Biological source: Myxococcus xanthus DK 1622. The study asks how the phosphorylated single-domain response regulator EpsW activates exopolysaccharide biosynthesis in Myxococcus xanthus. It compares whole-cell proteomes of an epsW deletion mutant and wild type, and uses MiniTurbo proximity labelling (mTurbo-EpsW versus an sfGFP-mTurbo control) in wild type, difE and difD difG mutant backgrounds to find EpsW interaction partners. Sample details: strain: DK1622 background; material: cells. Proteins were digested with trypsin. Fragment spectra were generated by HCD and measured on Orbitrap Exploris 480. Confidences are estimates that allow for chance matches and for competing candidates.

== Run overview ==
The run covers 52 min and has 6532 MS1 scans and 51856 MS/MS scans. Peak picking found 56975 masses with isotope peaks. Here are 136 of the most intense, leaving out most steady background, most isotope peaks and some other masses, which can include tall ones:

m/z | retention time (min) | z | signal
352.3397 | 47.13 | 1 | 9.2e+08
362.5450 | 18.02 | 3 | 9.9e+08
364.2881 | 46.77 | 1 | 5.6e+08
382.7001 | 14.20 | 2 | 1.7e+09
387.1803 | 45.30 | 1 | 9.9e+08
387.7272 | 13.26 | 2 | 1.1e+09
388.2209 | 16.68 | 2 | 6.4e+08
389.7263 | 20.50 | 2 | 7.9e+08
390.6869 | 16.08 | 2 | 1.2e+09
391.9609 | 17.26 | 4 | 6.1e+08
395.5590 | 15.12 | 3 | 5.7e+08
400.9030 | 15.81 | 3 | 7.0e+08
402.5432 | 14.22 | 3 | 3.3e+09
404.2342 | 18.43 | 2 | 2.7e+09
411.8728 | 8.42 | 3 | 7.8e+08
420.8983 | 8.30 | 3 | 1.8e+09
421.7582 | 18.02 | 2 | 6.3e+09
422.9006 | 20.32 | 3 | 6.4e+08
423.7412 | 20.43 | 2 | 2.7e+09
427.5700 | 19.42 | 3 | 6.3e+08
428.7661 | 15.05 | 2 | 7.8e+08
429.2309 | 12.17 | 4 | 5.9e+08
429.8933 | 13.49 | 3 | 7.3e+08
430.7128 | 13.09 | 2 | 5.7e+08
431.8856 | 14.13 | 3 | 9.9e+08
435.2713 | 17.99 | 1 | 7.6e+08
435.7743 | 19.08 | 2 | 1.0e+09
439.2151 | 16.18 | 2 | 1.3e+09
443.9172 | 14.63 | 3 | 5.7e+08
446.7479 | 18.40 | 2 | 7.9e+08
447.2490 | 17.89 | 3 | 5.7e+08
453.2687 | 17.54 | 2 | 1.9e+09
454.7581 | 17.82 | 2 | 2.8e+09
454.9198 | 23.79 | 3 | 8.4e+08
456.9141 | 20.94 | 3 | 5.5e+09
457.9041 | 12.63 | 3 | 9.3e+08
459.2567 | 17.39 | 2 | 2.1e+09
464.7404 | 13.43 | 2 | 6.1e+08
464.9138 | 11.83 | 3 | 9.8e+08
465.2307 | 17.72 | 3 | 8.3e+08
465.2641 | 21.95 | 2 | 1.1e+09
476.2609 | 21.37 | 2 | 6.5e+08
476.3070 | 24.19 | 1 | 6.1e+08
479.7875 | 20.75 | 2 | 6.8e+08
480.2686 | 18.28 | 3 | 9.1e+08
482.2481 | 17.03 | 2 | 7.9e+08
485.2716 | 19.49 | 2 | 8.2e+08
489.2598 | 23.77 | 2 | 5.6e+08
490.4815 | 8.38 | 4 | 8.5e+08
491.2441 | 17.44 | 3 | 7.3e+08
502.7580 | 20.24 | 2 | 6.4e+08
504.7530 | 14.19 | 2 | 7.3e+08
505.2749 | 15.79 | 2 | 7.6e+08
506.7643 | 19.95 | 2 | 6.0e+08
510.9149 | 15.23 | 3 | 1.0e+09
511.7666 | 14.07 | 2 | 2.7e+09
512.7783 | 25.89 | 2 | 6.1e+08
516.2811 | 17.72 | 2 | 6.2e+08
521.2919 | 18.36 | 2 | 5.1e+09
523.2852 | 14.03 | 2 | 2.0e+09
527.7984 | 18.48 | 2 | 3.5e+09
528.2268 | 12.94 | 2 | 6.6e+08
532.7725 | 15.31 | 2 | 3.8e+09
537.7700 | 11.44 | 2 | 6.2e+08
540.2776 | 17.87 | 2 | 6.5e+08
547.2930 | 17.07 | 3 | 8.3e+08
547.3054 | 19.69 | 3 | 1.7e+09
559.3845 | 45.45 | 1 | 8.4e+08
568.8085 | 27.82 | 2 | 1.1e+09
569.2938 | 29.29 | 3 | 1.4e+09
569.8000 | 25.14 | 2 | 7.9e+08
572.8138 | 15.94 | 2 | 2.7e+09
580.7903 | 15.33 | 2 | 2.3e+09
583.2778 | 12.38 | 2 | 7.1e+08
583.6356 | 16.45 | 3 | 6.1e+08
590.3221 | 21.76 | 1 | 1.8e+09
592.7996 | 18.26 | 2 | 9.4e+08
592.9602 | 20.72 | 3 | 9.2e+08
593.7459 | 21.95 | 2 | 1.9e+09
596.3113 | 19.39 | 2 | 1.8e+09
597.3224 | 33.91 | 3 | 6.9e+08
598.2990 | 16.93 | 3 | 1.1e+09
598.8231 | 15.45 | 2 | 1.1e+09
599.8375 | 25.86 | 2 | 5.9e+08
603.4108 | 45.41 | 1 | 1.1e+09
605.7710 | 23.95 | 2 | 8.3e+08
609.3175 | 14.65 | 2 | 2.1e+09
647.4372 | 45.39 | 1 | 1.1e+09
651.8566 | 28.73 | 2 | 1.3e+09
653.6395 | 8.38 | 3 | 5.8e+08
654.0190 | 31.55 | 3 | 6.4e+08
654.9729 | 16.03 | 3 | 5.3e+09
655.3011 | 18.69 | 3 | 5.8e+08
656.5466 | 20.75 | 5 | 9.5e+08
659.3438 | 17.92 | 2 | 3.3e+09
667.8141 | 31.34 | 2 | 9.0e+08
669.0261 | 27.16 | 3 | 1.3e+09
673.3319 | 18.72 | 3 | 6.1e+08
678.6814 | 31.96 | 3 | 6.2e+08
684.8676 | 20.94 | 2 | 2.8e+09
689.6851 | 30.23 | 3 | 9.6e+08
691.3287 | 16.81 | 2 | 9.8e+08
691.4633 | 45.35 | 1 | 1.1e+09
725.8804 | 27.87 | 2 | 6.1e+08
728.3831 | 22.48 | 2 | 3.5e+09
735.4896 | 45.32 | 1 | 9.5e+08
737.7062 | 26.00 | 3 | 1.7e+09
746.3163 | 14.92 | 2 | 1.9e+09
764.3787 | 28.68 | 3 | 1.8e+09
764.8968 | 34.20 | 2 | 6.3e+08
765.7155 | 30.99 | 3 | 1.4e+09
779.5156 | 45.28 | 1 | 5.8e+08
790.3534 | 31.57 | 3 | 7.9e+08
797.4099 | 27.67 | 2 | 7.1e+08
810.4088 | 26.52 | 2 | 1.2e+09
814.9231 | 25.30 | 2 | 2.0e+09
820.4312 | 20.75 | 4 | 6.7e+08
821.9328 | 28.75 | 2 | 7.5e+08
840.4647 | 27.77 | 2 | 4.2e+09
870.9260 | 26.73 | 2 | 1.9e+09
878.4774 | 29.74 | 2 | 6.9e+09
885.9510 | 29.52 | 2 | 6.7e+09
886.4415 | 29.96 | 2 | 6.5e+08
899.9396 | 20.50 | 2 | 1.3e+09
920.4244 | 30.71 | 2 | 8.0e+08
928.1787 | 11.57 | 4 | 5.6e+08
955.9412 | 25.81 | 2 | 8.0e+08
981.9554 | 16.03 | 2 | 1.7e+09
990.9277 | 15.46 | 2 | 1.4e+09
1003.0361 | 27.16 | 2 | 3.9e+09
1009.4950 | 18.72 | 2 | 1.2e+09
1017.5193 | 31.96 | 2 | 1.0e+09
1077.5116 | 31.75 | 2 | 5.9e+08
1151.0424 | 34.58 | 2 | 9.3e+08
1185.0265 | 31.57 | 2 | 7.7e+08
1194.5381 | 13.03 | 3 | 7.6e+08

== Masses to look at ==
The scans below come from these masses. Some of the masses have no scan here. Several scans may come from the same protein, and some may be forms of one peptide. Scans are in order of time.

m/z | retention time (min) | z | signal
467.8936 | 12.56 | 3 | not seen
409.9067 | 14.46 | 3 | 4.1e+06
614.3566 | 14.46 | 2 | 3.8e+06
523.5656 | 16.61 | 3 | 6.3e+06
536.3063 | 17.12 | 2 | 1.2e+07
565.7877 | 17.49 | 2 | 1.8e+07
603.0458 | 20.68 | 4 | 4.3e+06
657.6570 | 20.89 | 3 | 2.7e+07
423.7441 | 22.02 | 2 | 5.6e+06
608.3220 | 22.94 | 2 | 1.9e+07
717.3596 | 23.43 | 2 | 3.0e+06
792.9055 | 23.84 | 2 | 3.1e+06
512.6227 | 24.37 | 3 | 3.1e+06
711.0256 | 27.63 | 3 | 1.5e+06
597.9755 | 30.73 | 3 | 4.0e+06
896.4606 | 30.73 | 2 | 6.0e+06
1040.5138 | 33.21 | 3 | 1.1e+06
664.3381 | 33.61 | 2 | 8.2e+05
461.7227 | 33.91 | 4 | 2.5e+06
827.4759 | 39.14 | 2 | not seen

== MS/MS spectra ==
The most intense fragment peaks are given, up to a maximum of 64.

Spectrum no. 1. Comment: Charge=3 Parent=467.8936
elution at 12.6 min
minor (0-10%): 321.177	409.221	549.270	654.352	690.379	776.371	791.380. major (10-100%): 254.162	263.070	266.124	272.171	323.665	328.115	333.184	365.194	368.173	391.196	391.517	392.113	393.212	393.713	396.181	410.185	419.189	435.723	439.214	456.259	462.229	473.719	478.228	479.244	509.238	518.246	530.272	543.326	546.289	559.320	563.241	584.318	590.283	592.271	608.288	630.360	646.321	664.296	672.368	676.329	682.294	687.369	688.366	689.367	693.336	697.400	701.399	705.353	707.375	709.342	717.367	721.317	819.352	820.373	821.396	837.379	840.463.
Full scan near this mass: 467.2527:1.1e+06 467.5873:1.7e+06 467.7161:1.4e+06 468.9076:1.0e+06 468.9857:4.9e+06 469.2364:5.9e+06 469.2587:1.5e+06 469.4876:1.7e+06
Peptide matches: {"PRFEYTEGTSSK": 0.90}
Identified fragments: y_3 (321.177), y_5 (479.244), y_6 (608.288), y_7 (709.342), b_2 (254.162), b_4 (530.272), b_5 (693.336), y_6-H2O (590.283), b_6-H2O (776.371)
Likely co-fragmented peptide: LDINSESR, 2+, precursor 467.24. Ions: y_3 (391.196), y_4 (478.228), y_5 (592.271), y_6 (705.353)

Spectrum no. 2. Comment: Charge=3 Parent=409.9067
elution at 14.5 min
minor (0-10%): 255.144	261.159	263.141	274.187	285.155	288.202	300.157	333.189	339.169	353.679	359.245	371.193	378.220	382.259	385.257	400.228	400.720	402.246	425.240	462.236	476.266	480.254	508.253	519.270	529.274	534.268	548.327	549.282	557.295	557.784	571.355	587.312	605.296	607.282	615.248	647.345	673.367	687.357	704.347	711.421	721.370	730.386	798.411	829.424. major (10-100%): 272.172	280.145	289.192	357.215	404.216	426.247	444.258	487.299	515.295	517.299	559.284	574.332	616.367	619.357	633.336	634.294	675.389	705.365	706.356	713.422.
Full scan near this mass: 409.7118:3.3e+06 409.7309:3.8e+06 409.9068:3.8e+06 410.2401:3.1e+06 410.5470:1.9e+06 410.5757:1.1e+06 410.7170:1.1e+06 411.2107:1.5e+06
Peptide matches: {"RVTSAPVLDAAK": 0.99}
Identified fragments: y_4 (404.216), y_5 (517.299), y_6 (616.367), y_7 (713.422), y_7 2+ (357.215), b_4 (444.258), b_5 (515.295), b_7 (711.421), b_4-H2O (426.247), a_5 (487.299), int(LDA) (300.157), int(LDAA) (371.193), int(PVLD) (425.240)

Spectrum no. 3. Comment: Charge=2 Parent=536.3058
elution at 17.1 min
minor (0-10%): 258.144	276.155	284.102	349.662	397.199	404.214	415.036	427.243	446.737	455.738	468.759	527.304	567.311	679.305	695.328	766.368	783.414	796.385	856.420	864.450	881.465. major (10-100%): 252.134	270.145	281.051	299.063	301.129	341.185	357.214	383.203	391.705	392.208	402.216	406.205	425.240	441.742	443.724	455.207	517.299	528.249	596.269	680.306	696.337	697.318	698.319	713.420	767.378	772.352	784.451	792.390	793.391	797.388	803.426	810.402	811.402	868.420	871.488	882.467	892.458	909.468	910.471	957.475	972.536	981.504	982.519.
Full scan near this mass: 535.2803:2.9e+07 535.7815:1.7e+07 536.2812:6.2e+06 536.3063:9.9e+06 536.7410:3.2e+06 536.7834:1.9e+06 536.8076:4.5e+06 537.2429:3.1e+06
Against scan 2, the neutral mass is about 156.10 Da lighter. Shared peaks include scan 2's y_4, y_5, y_7 and y_7 2+.
Peptide matches: {"VTSAPVLDAAK": 0.99}
Identified fragments: y_4 (404.214), y_5 (517.299), y_7 (713.420), y_7 2+ (357.214), y_8 (784.451), y_9 (871.488), y_10 (972.536), y_9-H2O 2+ (427.243), b_3-H2O (270.145), b_4-H2O (341.185), p-H2O 2+ (527.304), int(PVLD) (425.240), int(PVLDAA) (567.311)

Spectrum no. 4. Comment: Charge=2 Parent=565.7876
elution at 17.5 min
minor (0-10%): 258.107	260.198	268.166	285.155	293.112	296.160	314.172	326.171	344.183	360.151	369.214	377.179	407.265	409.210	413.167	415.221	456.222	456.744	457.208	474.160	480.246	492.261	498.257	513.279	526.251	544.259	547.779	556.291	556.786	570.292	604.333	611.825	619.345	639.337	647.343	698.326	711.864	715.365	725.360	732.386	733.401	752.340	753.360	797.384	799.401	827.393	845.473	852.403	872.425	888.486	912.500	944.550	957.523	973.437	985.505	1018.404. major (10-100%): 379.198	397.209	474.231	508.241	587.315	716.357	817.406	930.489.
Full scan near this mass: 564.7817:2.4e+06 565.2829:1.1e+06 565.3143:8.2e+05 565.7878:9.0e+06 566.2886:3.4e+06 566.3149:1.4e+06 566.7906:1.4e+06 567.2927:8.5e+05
Peptide matches: {"EALTEIPSDR": 0.99}
Identified fragments: y_3 (377.179), y_4 (474.231), y_5 (587.315), y_6 (716.357), y_7 (817.406), y_7 2+ (409.210), y_8 (930.489), b_3 (314.172), b_4 (415.221), b_5 (544.259), y_3-NH3 (360.151), y_4-H2O (456.222), y_4-NH3 (457.208), y_5-NH3 (570.292), y_5-H2O 2+ (285.155), y_7-H2O (799.401), y_8-H2O 2+ (456.744), y_9-H2O 2+ (492.261), b_3-H2O (296.160), b_4-H2O (397.209), b_5-H2O (526.251), b_6-H2O (639.337), p-H2O 2+ (556.786), int(LTE-H2O) (326.171), int(LTE) (344.183)

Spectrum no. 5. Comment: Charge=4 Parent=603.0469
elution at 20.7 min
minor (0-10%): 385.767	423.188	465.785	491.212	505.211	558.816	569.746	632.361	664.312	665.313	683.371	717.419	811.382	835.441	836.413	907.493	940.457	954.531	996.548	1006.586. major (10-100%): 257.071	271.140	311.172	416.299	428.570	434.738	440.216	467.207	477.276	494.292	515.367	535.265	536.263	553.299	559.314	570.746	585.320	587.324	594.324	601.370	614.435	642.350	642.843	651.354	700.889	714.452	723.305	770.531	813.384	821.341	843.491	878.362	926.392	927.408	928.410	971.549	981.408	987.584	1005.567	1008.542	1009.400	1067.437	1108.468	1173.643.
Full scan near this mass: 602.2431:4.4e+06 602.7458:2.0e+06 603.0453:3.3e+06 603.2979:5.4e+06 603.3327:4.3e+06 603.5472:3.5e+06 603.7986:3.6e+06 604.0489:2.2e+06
Peptide matches: {"TFDRDADGMVQGEGC(cam)GVVVLKR": 0.99}
Identified fragments: y_3 (416.299), y_4 (515.367), y_5 (614.435), y_7 (770.531), y_7 2+ (385.767), y_8 2+ (465.785), y_9 (987.584), y_9 2+ (494.292), y_10 2+ (558.816), y_11 (1173.643), y_11 2+ (587.324), y_12 2+ (651.354), y_13 2+ (700.889), b_7 (821.341), b_8 (878.362), b_9 (1009.400), b_9 2+ (505.211), b_10 (1108.468), y_12-H2O 2+ (642.350), y_12-NH3 2+ (642.843), a_9 (981.408), y_10 2+ isotope (559.314)
Likely co-fragmented peptide: YAQELGLNVAK, 2+, precursor 603.33. Ions: y_6 (601.370), y_7 (714.452), y_8 (843.491), y_9 (971.549)

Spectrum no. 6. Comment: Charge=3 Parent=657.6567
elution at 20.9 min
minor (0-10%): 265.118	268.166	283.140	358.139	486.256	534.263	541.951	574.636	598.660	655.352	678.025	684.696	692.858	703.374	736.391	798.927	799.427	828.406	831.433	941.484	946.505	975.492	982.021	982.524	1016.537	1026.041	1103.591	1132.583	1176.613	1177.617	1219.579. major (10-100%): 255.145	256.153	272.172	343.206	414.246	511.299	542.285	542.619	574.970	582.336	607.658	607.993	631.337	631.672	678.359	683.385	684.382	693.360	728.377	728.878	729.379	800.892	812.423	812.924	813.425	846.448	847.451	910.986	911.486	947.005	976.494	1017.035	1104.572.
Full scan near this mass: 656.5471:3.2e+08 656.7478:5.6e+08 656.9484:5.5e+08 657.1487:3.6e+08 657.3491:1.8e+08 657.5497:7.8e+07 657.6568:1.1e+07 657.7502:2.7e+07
Peptide matches: {"AGIEPGQVDYLEAHGTGTR": 0.60, "other": 0.40}
Identified fragments: y_8 (828.406), y_9 (941.484), y_11 (1219.579), y_15 2+ (800.892)
Likely co-fragmented peptide: RGQGPETTIVHHAAPAPVAASVGVEYTAPAAPR, 5+, precursor 656.55. Ions: y_2 (272.172), y_3 (343.206), y_4 (414.246), y_5 (511.299), y_6 (582.336), y_7 (683.385), y_8 (846.448), y_9 (975.492), b_11 (1176.613)

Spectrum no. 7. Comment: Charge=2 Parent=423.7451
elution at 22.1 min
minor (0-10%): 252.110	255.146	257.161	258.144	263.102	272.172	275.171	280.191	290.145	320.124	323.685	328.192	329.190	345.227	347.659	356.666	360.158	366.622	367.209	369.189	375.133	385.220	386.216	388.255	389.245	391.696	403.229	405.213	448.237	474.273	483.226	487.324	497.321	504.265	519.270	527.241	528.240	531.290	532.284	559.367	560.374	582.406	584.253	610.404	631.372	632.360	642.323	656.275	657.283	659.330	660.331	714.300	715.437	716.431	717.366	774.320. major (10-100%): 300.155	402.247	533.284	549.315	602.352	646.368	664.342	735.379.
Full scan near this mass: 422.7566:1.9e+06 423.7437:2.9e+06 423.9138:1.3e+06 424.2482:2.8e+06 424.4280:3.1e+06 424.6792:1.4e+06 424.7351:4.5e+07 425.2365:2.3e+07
Peptide matches: no confident match
Several fragments fit a peptide of similar m/z: MIDVLQK, 2+, precursor 423.74. Ions: y_2 (275.171), b_3 (360.158), y_3 (388.255), y_4 (487.324), y_5 (602.352), y_6 (715.437)

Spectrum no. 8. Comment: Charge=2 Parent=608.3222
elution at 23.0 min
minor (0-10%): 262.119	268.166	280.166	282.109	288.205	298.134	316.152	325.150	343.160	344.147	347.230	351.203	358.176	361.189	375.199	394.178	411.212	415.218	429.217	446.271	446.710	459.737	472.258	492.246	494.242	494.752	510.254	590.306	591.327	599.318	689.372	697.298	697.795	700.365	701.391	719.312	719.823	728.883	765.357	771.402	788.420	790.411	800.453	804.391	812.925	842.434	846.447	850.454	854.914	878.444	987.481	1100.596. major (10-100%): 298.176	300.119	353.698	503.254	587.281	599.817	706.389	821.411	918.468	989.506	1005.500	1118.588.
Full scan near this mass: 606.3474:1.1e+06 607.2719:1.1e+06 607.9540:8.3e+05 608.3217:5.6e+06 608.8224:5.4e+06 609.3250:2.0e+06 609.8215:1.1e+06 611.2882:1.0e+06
Peptide matches: {"PLSPDPYSALR": 0.99}
Identified fragments: y_2 (288.205), y_4 (446.271), y_6 (706.389), y_6 2+ (353.698), y_7 (821.411), y_7 2+ (411.212), y_8 (918.468), y_8 2+ (459.737), y_9 (1005.500), y_9 2+ (503.254), y_10 (1118.588), b_3 (298.176), b_5 (510.254), y_5-H2O (591.327), y_7-NH3 (804.391), y_9-H2O (987.481), b_3-H2O (280.166), b_5-H2O (492.246), p-H2O 2+ (599.318), int(SPD-H2O) (282.109), int(SPD) (300.119)

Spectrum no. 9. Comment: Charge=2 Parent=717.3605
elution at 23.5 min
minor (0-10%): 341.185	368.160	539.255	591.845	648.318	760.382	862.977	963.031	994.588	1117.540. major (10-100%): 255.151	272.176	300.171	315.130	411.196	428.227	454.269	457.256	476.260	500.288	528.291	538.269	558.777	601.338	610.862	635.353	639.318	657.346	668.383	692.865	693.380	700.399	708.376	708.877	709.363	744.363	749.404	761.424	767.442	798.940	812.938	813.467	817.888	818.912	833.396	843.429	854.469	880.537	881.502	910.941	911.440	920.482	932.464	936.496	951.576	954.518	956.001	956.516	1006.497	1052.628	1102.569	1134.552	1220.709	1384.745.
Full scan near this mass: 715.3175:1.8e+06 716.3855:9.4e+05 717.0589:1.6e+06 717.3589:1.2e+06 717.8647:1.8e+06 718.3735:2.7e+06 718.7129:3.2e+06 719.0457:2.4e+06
Peptide matches: {"WLQYVSEAGPGAR": 0.99}
Identified fragments: y_5 (457.256), y_6 (528.291), y_8 (744.363), y_9 (843.429), y_10 (1006.497), y_11 (1134.552), b_2 (300.171), b_3 (428.227), y_7-H2O (639.318), y_11-NH3 (1117.540), y_11-H2O 2+ (558.777), b_3-NH3 (411.196), a_2 (272.176)

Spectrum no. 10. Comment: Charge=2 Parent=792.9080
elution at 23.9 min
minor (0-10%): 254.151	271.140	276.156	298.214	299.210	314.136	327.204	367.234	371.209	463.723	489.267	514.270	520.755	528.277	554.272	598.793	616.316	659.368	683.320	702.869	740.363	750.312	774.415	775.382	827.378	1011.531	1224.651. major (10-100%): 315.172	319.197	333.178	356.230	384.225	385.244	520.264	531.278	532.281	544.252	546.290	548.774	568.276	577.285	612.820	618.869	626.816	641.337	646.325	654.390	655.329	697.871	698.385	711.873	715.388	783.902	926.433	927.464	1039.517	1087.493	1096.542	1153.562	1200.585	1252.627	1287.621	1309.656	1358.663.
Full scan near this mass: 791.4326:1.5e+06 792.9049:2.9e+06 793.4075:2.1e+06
Peptide matches: {"LLASLC(cam)PDVAAGNQR": 0.99}
Identified fragments: y_6 (616.316), y_7 (715.388), y_9 (927.464), y_10 (1087.493), y_10 2+ (544.252), y_11 (1200.585), y_12 (1287.621), y_13 (1358.663), b_3 (298.214), b_4 (385.244), b_4-H2O (367.234), p-H2O 2+ (783.902)

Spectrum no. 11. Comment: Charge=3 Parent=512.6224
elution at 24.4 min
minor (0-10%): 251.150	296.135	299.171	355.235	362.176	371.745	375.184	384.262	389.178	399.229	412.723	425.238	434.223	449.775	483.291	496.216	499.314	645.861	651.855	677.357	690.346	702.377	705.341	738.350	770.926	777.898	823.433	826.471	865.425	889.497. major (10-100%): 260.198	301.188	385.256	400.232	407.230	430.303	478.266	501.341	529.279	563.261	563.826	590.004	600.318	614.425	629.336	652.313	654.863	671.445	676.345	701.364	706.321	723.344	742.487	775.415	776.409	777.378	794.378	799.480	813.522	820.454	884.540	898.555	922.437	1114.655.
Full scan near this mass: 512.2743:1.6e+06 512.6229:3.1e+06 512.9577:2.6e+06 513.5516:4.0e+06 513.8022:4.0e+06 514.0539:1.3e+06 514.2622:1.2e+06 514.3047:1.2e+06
Peptide matches: {"NIGHTEAAAGIAGLIK": 0.99}
Identified fragments: y_2 (260.198), y_4 (430.303), y_5 (501.341), y_6 (614.425), y_7 (671.445), y_8 (742.487), y_8 2+ (371.745), y_9 (813.522), y_12 (1114.655), y_14 2+ (654.863), b_6 (652.313), b_7 (723.344), b_7 2+ (362.176), b_8 (794.378), b_9 (865.425), b_10 (922.437), y_14-H2O 2+ (645.861), b_7-H2O (705.341), b_7-NH3 (706.321), b_8-NH3 2+ (389.178), int(GHT) (296.135), int(GIAG) (299.171), int(IAGL) (355.235)

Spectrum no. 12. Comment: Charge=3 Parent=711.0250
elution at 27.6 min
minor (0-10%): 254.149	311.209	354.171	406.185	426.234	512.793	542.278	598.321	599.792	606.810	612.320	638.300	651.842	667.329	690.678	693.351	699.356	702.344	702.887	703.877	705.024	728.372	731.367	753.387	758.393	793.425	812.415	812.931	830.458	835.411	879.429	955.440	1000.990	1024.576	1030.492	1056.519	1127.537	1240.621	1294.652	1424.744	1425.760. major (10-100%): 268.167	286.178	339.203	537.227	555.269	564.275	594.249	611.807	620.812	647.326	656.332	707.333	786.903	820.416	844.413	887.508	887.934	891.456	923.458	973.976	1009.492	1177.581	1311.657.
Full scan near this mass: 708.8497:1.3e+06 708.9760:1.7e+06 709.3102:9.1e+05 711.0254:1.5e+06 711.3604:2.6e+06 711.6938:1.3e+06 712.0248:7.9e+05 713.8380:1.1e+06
Peptide matches: {"LATASN(deam)GEREPIAIIGMAC(cam)R": 0.99}
Identified fragments: y_3 (406.185), y_4 (537.227), y_5 (594.249), y_6 (707.333), y_6 2+ (354.171), y_7 (820.416), y_8 (891.456), y_13 2+ (758.393), y_14 2+ (786.903), y_15 2+ (844.413), y_16 2+ (887.934), y_17 2+ (923.458), y_18 2+ (973.976), y_19 2+ (1009.492), b_3 (286.178), b_10 (1030.492), b_11 (1127.537), b_11 2+ (564.275), b_12 (1240.621), b_12 2+ (620.812), b_13 (1311.657), b_13 2+ (656.332), b_14 (1424.744), y_11-H2O 2+ (606.810), y_15-H2O 2+ (835.411), y_16-NH3 2+ (879.429), y_19-NH3 2+ (1000.990), b_3-H2O (268.167), b_4-H2O (339.203), b_5-H2O (426.234), b_11-H2O 2+ (555.269), b_12-H2O 2+ (611.807), b_13-H2O 2+ (647.326), b_14-H2O 2+ (703.877), p-H2O 3+ (705.024), b_14 isotope (1425.760)

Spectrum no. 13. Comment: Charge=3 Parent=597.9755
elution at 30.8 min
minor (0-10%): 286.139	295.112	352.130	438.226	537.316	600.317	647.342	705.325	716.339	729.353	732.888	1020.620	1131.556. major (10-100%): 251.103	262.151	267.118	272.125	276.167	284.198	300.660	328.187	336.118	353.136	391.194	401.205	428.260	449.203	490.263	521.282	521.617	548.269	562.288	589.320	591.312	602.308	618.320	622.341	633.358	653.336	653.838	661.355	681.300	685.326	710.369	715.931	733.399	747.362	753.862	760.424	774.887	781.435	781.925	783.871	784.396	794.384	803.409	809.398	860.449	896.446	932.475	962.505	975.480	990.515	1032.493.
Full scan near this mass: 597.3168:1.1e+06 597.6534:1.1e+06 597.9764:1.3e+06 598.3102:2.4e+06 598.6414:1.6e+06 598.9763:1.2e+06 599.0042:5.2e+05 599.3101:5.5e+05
Peptide matches: {"LVDYGLVGDIEQVDTR": 0.99}
Identified fragments: y_2 (276.167), y_3 (391.194), y_4 (490.263), y_5 (618.320), y_6 (747.362), y_7 (860.449), y_8 (975.480), y_9 (1032.493), y_10 (1131.556), b_3 (328.187), b_5 (548.269), b_6 (661.355), b_7 (760.424), b_9 (932.475), y_5-H2O (600.317), y_5-H2O 2+ (300.660), y_6-H2O (729.353), a_6 (633.358), int(VGD) (272.125), int(GDI) (286.139), int(DYG) (336.118), int(DYGL) (449.203)

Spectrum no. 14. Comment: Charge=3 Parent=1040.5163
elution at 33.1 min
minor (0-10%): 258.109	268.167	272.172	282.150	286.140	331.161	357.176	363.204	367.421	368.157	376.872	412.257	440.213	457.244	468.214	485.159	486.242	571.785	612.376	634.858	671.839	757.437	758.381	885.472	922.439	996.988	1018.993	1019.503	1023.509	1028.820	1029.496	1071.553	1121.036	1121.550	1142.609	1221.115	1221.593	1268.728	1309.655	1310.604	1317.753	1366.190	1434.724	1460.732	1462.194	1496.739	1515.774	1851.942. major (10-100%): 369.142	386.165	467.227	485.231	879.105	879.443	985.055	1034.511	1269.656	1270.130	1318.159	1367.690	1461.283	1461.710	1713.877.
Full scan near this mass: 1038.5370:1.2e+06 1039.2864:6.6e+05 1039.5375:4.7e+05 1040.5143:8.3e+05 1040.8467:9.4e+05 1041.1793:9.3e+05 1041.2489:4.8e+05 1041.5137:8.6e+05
Peptide matches: {"QAGEVPPSINFEHPTPEFAWEGSGLAVPR": 0.90}
Identified fragments: y_2 (272.172), y_6 (612.376), y_9 (885.472), y_10 (1071.553), y_11 (1142.609), y_14 (1515.774), y_14 2+ (758.381), y_16 (1713.877), y_20 2+ (1121.036), y_22 2+ (1221.115), y_24 2+ (1318.159), y_25 2+ (1367.690), y_27 2+ (1460.732), b_4 (386.165), b_5 (485.231), b_9 (879.443), y_24-NH3 2+ (1309.655), b_4-H2O (368.157), b_4-NH3 (369.142), b_5-H2O (467.227), b_5-NH3 (468.214), a_5 (457.244), p-H2O 3+ (1034.511), int(AGE) (258.109), int(AVP) (268.167), int(GEV) (286.140), int(AGEV) (357.176)

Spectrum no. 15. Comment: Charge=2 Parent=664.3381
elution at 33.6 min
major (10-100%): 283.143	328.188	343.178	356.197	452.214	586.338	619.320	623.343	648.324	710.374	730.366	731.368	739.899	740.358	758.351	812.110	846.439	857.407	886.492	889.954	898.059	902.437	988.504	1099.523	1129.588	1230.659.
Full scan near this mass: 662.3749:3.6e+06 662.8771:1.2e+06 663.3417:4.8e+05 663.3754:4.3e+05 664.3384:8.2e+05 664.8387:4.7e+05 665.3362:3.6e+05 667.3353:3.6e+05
Peptide matches: no peptide assigned

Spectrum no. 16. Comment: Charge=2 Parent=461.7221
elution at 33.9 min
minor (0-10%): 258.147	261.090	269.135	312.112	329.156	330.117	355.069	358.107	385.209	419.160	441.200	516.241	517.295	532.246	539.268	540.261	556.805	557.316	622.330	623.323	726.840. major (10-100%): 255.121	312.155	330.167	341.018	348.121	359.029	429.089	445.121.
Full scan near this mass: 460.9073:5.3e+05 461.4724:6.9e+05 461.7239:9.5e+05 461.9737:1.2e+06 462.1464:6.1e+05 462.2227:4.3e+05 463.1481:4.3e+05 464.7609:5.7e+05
Peptide matches: no confident match

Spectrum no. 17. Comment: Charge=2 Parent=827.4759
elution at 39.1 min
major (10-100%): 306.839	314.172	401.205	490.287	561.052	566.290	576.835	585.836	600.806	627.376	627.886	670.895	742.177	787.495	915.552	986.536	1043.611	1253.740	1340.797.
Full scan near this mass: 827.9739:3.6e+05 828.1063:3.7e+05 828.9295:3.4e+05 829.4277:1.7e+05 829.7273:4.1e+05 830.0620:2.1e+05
Peptide matches: {"AELSPLQQALLTIEK": 0.90}
Identified fragments: y_4 (490.287), y_7 (787.495), y_8 (915.552), y_9 (1043.611), y_11 (1253.740), y_11 2+ (627.376), y_12 2+ (670.895), b_3 (314.172), b_4 (401.205)

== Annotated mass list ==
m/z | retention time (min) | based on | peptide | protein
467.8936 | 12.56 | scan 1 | PRFEYTEGTSSK | WGR domain protein (Q1D8C1)
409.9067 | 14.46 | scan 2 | RVTSAPVLDAAK | argB
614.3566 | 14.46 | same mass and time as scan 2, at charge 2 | RVTSAPVLDAAK | argB
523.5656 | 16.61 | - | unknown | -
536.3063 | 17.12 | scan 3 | VTSAPVLDAAK | argB
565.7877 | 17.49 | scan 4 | EALTEIPSDR | Polyketide synthase type I (Q1D4E8)
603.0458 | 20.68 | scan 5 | TFDRDADGMVQGEGC(cam)GVVVLKR | Polyketide synthase type I (Q1D4E8)
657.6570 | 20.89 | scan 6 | AGIEPGQVDYLEAHGTGTR (uncertain) | Polyketide synthase type I (Q1D4E8), if the peptide is right
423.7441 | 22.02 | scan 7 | unknown | -
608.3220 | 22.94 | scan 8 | PLSPDPYSALR | argB
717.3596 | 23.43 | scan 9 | WLQYVSEAGPGAR | Polyketide synthase type I (Q1D4E8)
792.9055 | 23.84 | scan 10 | LLASLC(cam)PDVAAGNQR | WGR domain protein (Q1D8C1)
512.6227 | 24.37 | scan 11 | NIGHTEAAAGIAGLIK | Polyketide synthase type I (Q1D4E8)
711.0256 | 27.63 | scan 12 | LATASN(deam)GEREPIAIIGMAC(cam)R | Polyketide synthase type I (Q1D4E8)
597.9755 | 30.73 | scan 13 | LVDYGLVGDIEQVDTR | argB
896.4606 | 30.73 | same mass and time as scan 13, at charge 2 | LVDYGLVGDIEQVDTR | argB
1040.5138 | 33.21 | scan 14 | QAGEVPPSINFEHPTPEFAWEGSGLAVPR | Polyketide synthase type I (Q1D4E8)
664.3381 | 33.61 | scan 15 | unknown | -
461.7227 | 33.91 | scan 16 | unknown | -
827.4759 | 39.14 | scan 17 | AELSPLQQALLTIEK | Polyketide synthase type I (Q1D4E8)

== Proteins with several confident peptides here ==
- Scans 1 and 10: 2 peptides of WGR domain protein (MXAN_2891, Q1D8C1). These scans cover residues 2-13 and 419-433 of its 449 residues.
- Scans 2, 3, 8 and 13: 4 peptides of Acetylglutamate kinase (argB, Q1D264). These scans cover residues 2-12, 86-97 and 150-165 of its 308 residues.
- Scans 4, 5, 9, 11, 12, 14 and 17: 7 peptides of Polyketide synthase type I (MXAN_4300, Q1D4E8). These scans cover residues 10-24, 29-48, 68-77, 262-283, 381-396, 402-430 and 495-507 of its 1422 residues. Scan 6 may belong here too.